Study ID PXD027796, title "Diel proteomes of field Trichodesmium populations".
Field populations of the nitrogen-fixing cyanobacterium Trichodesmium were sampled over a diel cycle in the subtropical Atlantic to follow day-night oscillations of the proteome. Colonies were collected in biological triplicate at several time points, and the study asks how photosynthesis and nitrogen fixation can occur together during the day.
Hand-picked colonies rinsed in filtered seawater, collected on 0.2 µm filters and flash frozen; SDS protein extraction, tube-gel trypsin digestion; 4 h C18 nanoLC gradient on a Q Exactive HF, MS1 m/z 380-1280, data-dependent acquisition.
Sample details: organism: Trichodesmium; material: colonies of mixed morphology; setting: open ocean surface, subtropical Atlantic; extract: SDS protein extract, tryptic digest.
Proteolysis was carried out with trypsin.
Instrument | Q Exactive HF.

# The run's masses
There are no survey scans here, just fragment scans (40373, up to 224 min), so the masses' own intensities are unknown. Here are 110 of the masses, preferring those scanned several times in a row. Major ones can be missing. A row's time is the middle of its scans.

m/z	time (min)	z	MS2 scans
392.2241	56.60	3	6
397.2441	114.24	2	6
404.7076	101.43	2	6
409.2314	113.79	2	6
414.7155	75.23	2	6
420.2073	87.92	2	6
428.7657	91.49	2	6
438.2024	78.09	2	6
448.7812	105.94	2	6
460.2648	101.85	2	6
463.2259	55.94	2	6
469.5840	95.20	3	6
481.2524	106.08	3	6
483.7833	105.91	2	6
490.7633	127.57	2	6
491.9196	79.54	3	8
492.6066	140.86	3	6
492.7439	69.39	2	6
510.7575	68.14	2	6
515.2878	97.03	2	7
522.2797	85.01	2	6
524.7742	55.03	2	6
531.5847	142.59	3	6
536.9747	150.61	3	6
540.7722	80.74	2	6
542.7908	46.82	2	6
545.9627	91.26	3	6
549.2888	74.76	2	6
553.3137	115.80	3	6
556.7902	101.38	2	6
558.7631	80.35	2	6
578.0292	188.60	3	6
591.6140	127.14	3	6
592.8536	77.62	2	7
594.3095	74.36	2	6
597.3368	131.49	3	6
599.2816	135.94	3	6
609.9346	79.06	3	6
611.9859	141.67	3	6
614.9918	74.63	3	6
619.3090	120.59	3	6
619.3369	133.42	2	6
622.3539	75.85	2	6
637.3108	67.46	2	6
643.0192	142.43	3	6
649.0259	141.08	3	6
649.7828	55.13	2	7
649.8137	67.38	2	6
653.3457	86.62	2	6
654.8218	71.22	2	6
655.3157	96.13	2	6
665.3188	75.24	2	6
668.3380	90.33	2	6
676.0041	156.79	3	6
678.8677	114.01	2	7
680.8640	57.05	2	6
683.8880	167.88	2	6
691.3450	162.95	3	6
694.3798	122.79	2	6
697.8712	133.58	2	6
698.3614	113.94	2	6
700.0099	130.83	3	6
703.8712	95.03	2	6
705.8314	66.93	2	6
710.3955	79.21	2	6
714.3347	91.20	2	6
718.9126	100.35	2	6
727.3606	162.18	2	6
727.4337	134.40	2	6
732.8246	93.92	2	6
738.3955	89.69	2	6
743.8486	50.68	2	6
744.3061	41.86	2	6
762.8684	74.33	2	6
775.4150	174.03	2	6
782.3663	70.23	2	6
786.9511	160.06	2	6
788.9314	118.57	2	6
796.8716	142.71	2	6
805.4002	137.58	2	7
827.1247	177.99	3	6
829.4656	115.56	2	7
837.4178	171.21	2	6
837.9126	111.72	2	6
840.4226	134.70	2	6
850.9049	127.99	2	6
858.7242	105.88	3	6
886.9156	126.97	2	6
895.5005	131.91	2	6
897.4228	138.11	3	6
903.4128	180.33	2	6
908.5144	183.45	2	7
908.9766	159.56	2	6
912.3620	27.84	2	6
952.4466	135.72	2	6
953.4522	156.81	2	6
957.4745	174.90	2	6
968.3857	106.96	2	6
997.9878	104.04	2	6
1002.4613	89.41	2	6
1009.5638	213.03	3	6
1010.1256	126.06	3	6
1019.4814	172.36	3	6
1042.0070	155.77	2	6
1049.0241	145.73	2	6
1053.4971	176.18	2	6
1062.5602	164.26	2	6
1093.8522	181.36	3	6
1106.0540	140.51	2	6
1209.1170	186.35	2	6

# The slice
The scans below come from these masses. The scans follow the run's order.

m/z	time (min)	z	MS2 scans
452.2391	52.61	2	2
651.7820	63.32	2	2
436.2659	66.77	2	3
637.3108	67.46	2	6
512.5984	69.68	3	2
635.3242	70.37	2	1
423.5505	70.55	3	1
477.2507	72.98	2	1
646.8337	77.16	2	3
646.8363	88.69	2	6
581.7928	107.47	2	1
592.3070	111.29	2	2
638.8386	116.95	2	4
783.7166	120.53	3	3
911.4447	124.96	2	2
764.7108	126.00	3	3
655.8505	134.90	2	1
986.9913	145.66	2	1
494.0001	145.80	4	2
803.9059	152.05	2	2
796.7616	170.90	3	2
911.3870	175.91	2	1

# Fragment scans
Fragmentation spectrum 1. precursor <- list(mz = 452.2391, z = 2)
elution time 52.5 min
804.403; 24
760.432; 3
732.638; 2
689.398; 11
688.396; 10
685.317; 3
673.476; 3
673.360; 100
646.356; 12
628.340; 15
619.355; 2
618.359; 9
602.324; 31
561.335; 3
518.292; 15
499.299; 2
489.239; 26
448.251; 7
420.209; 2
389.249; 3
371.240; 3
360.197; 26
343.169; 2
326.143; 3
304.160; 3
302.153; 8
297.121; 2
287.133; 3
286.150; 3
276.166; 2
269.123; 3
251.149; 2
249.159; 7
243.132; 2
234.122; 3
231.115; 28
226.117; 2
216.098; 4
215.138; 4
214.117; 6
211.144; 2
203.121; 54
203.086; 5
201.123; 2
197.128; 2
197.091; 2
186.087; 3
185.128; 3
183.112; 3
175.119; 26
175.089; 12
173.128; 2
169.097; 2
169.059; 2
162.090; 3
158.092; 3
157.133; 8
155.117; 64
Fragment annotation: 157.133 int AL-CO; 158.092 y_1-NH3; 175.089 int MA-CO; 175.119 y_1; 185.128 int AL; 186.087 int GQ; 203.086 int MA; 203.121 a_2; 215.138 int LE-CO; 231.115 b_2; 243.132 int LE; 286.150 y_2-NH3; 302.153 b_3; 343.169 y_3-NH3; 360.197 y_3; 489.239 y_4; 602.324 y_5; 673.360 y_6; 804.403 y_7
Possible sequences:
1. VMALEGQR (confidence 99%)

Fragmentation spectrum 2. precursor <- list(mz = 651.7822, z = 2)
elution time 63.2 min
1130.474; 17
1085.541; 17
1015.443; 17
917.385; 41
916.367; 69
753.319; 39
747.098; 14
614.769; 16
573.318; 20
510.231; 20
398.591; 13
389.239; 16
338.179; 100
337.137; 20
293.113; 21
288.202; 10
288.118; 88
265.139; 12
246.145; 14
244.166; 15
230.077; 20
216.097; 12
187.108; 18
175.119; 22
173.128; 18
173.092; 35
Fragment annotation: 173.092 b_2; 175.119 y_1; 288.118 b_3; 338.179 y_2; 510.231 y_4; 753.319 y_6; 916.367 y_7; 1015.443 y_8; 1130.474 y_9
Possible sequences:
1. TADVYNEGDYR (confidence 99%)

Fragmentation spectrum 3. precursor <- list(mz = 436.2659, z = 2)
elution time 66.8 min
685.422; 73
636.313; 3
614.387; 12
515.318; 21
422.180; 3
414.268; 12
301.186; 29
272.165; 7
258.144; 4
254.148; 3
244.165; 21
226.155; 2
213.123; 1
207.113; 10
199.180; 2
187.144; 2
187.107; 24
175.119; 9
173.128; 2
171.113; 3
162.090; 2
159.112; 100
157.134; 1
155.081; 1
Fragment annotation: 155.081 int GP; 159.112 a_2; 171.113 int VA; 187.107 b_2; 226.155 y_2-H2O; 244.165 y_2; 258.144 b_3; 301.186 y_3; 414.268 y_4; 515.318 y_5; 614.387 y_6; 685.422 y_7
Possible sequences:
1. SVAVTLGPK (confidence 99%)

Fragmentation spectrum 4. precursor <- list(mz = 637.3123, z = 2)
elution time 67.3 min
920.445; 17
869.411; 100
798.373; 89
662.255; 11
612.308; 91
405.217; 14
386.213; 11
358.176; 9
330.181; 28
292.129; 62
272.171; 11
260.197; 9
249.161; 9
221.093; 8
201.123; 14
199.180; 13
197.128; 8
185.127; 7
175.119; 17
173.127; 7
Fragment annotation: 175.119 y_1; 185.127 int LA; 221.093 int GY; 272.171 y_2; 292.129 b_3; 386.213 y_3; 405.217 b_4; 612.308 y_5; 798.373 y_7; 869.411 y_8
Possible sequences:
1. AGYLAGEPENPR (confidence 99%)

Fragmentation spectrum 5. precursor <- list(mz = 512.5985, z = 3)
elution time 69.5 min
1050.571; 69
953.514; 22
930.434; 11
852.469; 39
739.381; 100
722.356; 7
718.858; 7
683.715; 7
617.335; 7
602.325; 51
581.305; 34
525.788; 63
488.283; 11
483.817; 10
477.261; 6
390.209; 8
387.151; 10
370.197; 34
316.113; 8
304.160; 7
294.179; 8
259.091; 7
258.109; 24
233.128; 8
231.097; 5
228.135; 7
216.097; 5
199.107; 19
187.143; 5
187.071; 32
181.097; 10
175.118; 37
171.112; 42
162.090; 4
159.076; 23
Fragment annotation: 159.076 int GE-CO; 171.112 b_2; 175.118 y_1; 181.097 int PT-H2O; 187.071 int GE; 199.107 int PT; 228.135 b_3; 231.097 int EE-CO; 258.109 int AGE; 259.091 int EE; 304.160 y_2; 316.113 int GEE; 370.197 y_6^2+; 387.151 int AGEE; 477.261 y_8^2+; 488.283 y_4; 525.788 y_9^2+; 581.305 y_10-H2O^2+; 602.325 y_5; 718.858 y_13^2+; 722.356 y_6-NH3; 739.381 y_6; 852.469 y_7; 953.514 y_8; 1050.571 y_9
Possible sequences:
1. VAGEEPTIHNAIER (confidence 99%)

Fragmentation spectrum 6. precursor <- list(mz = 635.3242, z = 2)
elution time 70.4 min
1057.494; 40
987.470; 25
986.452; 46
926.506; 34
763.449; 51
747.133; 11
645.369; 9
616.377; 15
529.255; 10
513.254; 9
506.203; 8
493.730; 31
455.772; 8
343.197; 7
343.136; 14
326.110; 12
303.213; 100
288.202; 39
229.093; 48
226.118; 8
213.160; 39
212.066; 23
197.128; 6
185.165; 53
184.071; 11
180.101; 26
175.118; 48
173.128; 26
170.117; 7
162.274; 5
Fragment annotation: 175.118 y_1; 212.066 b_2-NH3; 229.093 b_2; 303.213 y_2; 326.110 b_3-NH3; 343.136 b_3; 343.197 int VDK; 506.203 b_4; 616.377 y_5; 763.449 y_6; 926.506 y_7
Possible sequences:
1. NNNYFVVDKR selected as M+1 (confidence 99%)

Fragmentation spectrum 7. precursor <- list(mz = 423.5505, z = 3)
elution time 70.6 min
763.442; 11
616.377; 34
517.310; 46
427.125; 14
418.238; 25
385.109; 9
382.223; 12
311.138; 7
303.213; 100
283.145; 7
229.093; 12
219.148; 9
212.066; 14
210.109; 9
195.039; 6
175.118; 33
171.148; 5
Fragment annotation: 175.118 y_1; 212.066 b_2-NH3; 229.093 b_2; 283.145 int YF-CO; 303.213 y_2; 311.138 int YF; 382.223 y_6^2+; 418.238 y_3; 517.310 y_4; 616.377 y_5; 763.442 y_6
Possible sequences:
1. NNNYFVVDKR (confidence 99%)

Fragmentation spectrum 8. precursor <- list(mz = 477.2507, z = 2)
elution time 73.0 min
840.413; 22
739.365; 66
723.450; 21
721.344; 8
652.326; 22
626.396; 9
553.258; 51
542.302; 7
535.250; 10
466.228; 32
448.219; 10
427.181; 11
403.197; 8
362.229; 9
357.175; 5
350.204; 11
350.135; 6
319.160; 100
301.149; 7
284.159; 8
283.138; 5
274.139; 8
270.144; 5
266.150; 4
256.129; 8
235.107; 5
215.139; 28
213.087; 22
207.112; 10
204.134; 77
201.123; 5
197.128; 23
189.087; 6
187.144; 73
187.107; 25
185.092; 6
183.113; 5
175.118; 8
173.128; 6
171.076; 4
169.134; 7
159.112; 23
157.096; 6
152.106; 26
Fragment annotation: 171.076 int TS-H2O; 187.107 y_2-NH3; 187.144 a_2; 189.087 int TS; 197.128 b_2-H2O; 204.134 y_2; 207.112 int SF-CO; 215.139 b_2; 235.107 int SF; 256.129 int SVS-H2O; 274.139 int SVS; 284.159 b_3-H2O; 301.149 y_3-H2O; 319.160 y_3; 350.135 int SFN[Deamidated]; 448.219 y_4-H2O; 466.228 y_4; 535.250 y_5-H2O; 553.258 y_5; 652.326 y_6; 721.344 y_7-H2O; 739.365 y_7; 840.413 y_8
Possible sequences:
1. LTSVSFN[Deamidated]GK (confidence 99%)

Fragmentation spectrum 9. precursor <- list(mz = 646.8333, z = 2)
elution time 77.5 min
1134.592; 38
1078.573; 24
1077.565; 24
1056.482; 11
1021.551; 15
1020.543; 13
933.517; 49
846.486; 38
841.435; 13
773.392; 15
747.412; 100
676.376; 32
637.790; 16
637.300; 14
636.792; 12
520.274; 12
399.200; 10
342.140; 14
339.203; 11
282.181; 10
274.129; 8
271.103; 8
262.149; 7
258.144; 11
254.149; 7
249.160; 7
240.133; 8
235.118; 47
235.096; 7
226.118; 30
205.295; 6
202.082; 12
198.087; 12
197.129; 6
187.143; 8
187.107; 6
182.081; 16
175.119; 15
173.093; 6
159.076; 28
Fragment annotation: 159.076 b_2; 182.081 y_1; 187.107 int SV; 198.087 b_3-H2O; 202.082 int SGG; 226.118 int PQ; 240.133 int SVA-H2O; 258.144 int SVA; 339.203 int PQL; 342.140 b_5-H2O; 520.274 y_4; 676.376 y_5; 747.412 y_6; 773.392 b_9; 846.486 y_7; 933.517 y_8; 1020.543 y_9; 1021.551 y_9 iso1; 1077.565 y_10; 1078.573 y_10 iso1; 1134.592 y_11
Possible sequences:
1. ASGGSSVARPQLY (confidence 99%)

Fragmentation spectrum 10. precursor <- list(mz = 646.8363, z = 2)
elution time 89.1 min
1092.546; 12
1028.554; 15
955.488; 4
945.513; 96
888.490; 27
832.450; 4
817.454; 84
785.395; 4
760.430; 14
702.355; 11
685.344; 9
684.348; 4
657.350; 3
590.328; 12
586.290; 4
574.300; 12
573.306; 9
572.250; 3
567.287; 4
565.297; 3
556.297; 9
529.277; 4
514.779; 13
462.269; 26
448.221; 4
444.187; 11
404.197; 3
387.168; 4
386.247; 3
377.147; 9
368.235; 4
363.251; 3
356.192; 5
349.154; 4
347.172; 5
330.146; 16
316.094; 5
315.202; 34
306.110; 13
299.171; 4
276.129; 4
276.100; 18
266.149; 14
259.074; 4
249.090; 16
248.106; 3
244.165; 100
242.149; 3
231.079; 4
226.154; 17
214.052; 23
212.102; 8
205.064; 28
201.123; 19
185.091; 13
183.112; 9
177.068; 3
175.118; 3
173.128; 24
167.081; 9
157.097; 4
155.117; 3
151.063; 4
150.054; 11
Fragment annotation: 173.128 a_2; 177.068 int M[Oxidation]G-CO; 183.112 b_2-H2O; 201.123 b_2; 205.064 int M[Oxidation]G; 226.154 y_2-H2O; 231.079 int TM[Oxidation]-H2O; 242.149 int LQ; 244.165 y_2; 249.090 int TM[Oxidation]; 276.100 int M[Oxidation]GA; 299.171 int GLQ; 306.110 int TM[Oxidation]G; 315.202 y_3; 330.146 b_3-H2O; 347.172 int QFA; 356.192 int GGLQ; 377.147 int TM[Oxidation]GA; 387.168 b_4-H2O; 462.269 y_4; 572.250 b_7-H2O; 573.306 y_5-NH3; 590.328 y_5; 760.430 y_7; 817.454 y_8; 888.490 y_9; 945.513 y_10; 1028.554 y_11-CH4SO; 1092.546 y_11
Possible sequences:
1. VTM[Oxidation]GAGGLQFAPK (confidence 99%)

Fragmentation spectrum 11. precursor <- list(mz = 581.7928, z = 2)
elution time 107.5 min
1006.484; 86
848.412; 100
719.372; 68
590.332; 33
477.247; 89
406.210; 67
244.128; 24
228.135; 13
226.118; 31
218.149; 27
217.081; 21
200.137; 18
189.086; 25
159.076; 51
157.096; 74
Fragment annotation: 157.096 b_2; 159.076 int SA; 200.137 y_2-H2O; 218.149 y_2; 226.118 b_3-H2O; 244.128 b_3; 406.210 y_4; 477.247 y_5; 590.332 y_6; 719.372 y_7; 848.412 y_8; 1006.484 y_10
Possible sequences:
1. GVSAEELAGMAK (confidence 99%)

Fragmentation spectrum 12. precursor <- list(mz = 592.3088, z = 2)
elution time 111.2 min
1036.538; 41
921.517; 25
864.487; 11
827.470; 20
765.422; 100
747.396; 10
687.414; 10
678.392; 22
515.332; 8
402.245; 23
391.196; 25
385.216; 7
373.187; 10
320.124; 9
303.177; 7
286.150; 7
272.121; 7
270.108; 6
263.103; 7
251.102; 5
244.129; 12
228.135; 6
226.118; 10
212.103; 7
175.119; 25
Fragment annotation: 175.119 y_1; 226.118 int GVS-H2O; 228.135 int VQ; 244.129 int GVS; 251.102 int SY; 263.103 b_2; 272.121 int N[Deamidated]GV; 286.150 y_2-NH3; 303.177 y_2; 320.124 b_3; 385.216 y_3-NH3; 402.245 y_3; 515.332 y_4; 678.392 y_5; 765.422 y_6; 864.487 y_7; 921.517 y_8; 1036.538 y_9
Possible sequences:
1. FN[Deamidated]GVSYIVQR (confidence 99%)

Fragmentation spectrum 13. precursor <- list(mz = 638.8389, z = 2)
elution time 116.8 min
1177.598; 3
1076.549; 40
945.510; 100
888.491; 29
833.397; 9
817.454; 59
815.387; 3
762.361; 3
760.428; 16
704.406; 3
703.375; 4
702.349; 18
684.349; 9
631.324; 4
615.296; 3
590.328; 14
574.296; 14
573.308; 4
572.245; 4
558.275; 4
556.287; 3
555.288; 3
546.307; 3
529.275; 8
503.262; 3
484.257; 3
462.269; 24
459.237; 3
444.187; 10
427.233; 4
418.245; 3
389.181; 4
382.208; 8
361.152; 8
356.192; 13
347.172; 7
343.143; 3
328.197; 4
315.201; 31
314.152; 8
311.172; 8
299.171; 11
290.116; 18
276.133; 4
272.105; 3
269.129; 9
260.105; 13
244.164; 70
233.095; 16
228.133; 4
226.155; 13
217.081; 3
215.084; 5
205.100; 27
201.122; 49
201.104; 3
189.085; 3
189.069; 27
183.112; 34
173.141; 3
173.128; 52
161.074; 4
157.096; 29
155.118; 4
Against scan 10, this peptide measures about 15.99 Da lighter. Recurring here: that scan's y_2, y_3, y_4, y_5, y_7, y_8, y_9 and y_10. Moved by the same mass: scan 10's y_11 to 1076.549.
Fragment annotation: 161.074 int MG-CO; 173.128 a_2; 183.112 b_2-H2O; 189.069 int MG; 201.122 b_2; 205.100 int TM-CO; 215.084 int TM-H2O; 226.155 y_2-H2O; 228.133 int GGL; 233.095 int TM; 244.164 y_2; 260.105 int MGA; 272.105 int TMG-H2O; 276.133 int QF; 290.116 int TMG; 299.171 int GLQ; 314.152 b_3-H2O; 315.201 y_3; 347.172 int QFA; 356.192 int GGLQ; 361.152 int TMGA; 389.181 b_4; 462.269 y_4; 590.328 y_5; 760.428 y_7; 817.454 y_8; 888.491 y_9; 945.510 y_10; 1076.549 y_11; 1177.598 y_12
Possible sequences:
1. VTMGAGGLQFAPK (confidence 99%)

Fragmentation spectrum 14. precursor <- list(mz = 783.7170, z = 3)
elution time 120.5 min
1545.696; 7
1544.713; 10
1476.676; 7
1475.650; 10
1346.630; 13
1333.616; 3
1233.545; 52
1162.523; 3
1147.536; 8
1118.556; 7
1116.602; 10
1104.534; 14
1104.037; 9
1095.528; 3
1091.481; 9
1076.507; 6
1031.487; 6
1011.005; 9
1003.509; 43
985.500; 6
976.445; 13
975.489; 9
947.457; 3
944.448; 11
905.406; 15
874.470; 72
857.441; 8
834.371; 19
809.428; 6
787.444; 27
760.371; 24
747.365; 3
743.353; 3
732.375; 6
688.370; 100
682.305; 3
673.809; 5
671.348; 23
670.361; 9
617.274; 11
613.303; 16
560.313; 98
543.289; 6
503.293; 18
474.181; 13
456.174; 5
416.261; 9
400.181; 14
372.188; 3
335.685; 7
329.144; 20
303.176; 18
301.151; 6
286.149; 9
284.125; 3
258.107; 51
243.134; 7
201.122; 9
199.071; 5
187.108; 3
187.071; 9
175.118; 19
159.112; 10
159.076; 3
Fragment annotation: 159.076 int AD-CO; 159.112 int SV-CO; 175.118 y_1; 187.071 int AD; 187.108 int SV; 201.122 int SI; 243.134 int LE; 258.107 b_3; 286.149 y_2-NH3; 301.151 a_4; 303.176 y_2; 329.144 b_4; 335.685 y_6-H2O^2+; 372.188 a_5; 400.181 b_5; 416.261 y_3; 474.181 int PSSSD; 503.293 y_4; 543.289 y_5-NH3; 560.313 y_5; 613.303 b_7; 617.274 b_13^2+; 670.361 y_6-H2O; 671.348 y_6-NH3; 673.809 b_14^2+; 688.370 y_6; 732.375 a_8; 743.353 b_8-NH3; 760.371 b_8; 787.444 y_7; 874.470 y_8; 944.448 b_10; 975.489 y_18^2+; 985.500 y_9-H2O; 1003.509 y_9; 1011.005 y_19^2+; 1031.487 b_11; 1095.528 y_21-NH3^2+; 1104.037 y_21^2+; 1104.534 y_21^2+ iso1; 1116.602 y_10; 1233.545 b_13; 1346.630 b_14; 1545.696 b_16-NH3
Possible sequences:
1. AADAAGRFPSSSDLESVQGSIQR (confidence 99%)

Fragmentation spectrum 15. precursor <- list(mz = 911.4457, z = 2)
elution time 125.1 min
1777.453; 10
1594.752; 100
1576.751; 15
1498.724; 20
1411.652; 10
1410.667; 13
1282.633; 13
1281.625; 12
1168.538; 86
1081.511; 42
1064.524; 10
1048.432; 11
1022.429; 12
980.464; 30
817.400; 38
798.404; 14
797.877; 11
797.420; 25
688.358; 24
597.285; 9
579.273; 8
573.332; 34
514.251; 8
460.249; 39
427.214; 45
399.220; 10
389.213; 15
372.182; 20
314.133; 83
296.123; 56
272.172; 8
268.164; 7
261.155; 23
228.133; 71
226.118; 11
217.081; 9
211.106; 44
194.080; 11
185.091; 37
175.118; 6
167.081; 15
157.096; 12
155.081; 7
Fragment annotation: 157.096 int PS-CO; 167.081 int PS-H2O; 185.091 int PS; 211.106 b_2-NH3; 217.081 int SE; 226.118 int QP; 228.133 b_2; 261.155 y_2; 296.123 int PSE-H2O; 314.133 int PSE; 372.182 y_3-NH3; 389.213 y_3; 427.214 int PSEL; 460.249 y_4; 514.251 int PSELS; 573.332 y_5; 688.358 y_6; 797.877 y_14^2+; 817.400 y_7; 980.464 y_8; 1081.511 y_9; 1168.538 y_10; 1281.625 y_11; 1282.633 y_11 iso1; 1410.667 y_12; 1576.751 y_14-H2O; 1594.752 y_14
Possible sequences:
1. VQPSELSTYEDLAQNK (confidence 99%)

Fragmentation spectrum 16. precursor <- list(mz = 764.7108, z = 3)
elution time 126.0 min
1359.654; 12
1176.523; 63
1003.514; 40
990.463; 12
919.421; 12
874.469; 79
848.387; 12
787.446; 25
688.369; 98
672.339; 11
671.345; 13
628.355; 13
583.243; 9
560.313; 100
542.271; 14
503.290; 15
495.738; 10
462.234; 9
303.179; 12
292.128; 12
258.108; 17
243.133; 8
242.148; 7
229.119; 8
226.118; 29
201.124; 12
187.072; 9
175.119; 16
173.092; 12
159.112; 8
Fragment annotation: 175.119 y_1; 187.072 b_2; 201.124 int SI; 229.119 int DL; 242.148 int IQ; 243.133 int LE; 258.108 b_3; 303.179 y_2; 503.290 y_4; 542.271 b_6; 560.313 y_5; 671.345 y_6-NH3; 688.369 y_6; 787.446 y_7; 874.469 y_8; 1003.514 y_9; 1176.523 b_12
Possible sequences:
1. ADAAGRFPSTSDLESVQGSIQR (confidence 99%)

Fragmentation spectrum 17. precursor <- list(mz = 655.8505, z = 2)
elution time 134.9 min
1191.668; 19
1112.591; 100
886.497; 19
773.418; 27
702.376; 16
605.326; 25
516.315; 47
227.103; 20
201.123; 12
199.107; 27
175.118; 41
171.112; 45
Fragment annotation: 171.112 a_2; 175.118 y_1; 199.107 b_2; 227.103 int PE; 516.315 y_4; 605.326 y_11^2+; 702.376 y_6; 773.418 y_7; 886.497 y_8; 1112.591 y_10
Possible sequences:
1. TPPELAADIIDR (confidence 99%)

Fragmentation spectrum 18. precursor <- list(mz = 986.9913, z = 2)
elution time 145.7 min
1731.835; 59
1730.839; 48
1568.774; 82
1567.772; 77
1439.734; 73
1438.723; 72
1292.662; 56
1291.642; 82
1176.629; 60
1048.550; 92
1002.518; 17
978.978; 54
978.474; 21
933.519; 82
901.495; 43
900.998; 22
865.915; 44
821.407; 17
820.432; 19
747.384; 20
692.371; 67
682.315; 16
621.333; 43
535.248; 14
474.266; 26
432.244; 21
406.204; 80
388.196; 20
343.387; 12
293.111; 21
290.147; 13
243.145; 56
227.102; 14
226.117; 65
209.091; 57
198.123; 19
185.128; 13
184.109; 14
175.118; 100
Fragment annotation: 175.118 y_1; 185.128 int AL; 226.117 b_2-NH3; 243.145 b_2; 290.147 y_2; 293.111 int YE; 388.196 b_3-H2O; 406.204 b_3; 474.266 y_4; 535.248 b_4; 621.333 y_5; 682.315 b_5; 692.371 y_6; 820.432 y_7; 865.915 y_14^2+; 933.519 y_8; 978.474 prec-NH3^2+; 1048.550 y_9; 1176.629 y_10; 1291.642 y_11; 1438.723 y_12; 1439.734 y_12 iso1; 1567.772 y_13; 1568.774 y_13 iso1; 1730.839 y_14; 1731.835 y_14 iso1
Possible sequences:
1. NKYEFDKDLQAFALDR (confidence 99%)

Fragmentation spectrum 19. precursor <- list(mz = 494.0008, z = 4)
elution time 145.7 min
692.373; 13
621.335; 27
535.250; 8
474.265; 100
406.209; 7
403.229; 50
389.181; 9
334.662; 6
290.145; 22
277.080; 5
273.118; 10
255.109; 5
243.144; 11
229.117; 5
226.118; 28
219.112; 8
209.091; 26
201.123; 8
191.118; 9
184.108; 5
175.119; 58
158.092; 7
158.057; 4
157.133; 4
Same neutral mass as scan 18, in a different charge state and at about the same time. The peaks in common include scan 18's b_2, b_3, b_4, y_1, y_2, y_4, y_5 and y_6.
Fragment annotation: 158.092 y_1-NH3; 175.119 y_1; 191.118 int AF-CO; 201.123 int DL-CO; 219.112 int AF; 226.118 b_2-NH3; 229.117 int DL; 243.144 b_2; 273.118 y_2-NH3; 290.145 y_2; 389.181 b_3-NH3; 403.229 y_3; 406.209 b_3; 474.265 y_4; 535.250 b_4; 621.335 y_5; 692.373 y_6
Possible sequences:
1. NKYEFDKDLQAFALDR (confidence 99%)

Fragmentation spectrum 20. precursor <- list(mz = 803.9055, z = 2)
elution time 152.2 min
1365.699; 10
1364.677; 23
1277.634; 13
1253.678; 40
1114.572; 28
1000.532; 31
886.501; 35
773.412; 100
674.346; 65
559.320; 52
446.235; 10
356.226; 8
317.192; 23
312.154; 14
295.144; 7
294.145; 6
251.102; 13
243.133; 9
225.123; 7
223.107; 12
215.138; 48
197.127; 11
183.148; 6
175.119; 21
Fragment annotation: 175.119 y_1; 215.138 a_2; 223.107 int SY-CO; 225.123 b_2-H2O; 243.133 b_2; 251.102 int SY; 312.154 b_3-H2O; 317.192 y_3; 446.235 y_4; 559.320 y_5; 674.346 y_6; 773.412 y_7; 886.501 y_8; 1000.532 y_9; 1114.572 y_10; 1277.634 y_11; 1364.677 y_12
Possible sequences:
1. ELSYNNLVDLEAAR (confidence 99%)

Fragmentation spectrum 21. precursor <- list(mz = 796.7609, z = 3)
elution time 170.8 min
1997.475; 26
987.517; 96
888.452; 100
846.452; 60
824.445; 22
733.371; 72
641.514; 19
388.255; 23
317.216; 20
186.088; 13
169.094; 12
Fragment annotation: 186.088 int GQ; 317.216 y_3; 388.255 y_4; 733.371 y_7; 824.445 b_8-CH4SO; 846.452 y_8; 888.452 b_8; 987.517 b_9
Possible sequences:
1. KAM[Oxidation]LEDIAVLTGGQVITEDAGLK (confidence 90%)

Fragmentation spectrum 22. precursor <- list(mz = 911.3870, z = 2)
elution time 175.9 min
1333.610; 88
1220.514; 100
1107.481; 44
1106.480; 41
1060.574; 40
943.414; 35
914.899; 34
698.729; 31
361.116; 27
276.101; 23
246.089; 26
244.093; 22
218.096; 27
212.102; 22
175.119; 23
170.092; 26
Fragment annotation: 175.119 y_1; 218.096 a_2; 244.093 int DQ; 246.089 b_2; 361.116 b_3; 943.414 y_7; 1106.480 y_8; 1107.481 y_8 iso1; 1220.514 y_9; 1333.610 y_10
Possible sequences:
1. NMDQLNYFNFDNMR (confidence 99%)

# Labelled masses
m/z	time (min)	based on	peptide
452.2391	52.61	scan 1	VMALEGQR
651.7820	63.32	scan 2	TADVYNEGDYR
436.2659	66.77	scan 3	SVAVTLGPK
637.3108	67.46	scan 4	AGYLAGEPENPR
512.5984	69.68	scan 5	VAGEEPTIHNAIER
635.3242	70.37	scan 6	NNNYFVVDKR selected as M+1
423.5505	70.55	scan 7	NNNYFVVDKR
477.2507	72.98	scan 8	LTSVSFN[Deamidated]GK
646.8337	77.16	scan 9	ASGGSSVARPQLY
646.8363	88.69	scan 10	VTM[Oxidation]GAGGLQFAPK
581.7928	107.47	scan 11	GVSAEELAGMAK
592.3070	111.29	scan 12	FN[Deamidated]GVSYIVQR
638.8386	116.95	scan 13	VTMGAGGLQFAPK
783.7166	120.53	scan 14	AADAAGRFPSSSDLESVQGSIQR
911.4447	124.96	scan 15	VQPSELSTYEDLAQNK
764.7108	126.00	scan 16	ADAAGRFPSTSDLESVQGSIQR
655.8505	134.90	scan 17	TPPELAADIIDR
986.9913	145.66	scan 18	NKYEFDKDLQAFALDR
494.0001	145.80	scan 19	NKYEFDKDLQAFALDR
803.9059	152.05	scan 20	ELSYNNLVDLEAAR
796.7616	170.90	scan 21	KAM[Oxidation]LEDIAVLTGGQVITEDAGLK
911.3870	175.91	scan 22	NMDQLNYFNFDNMR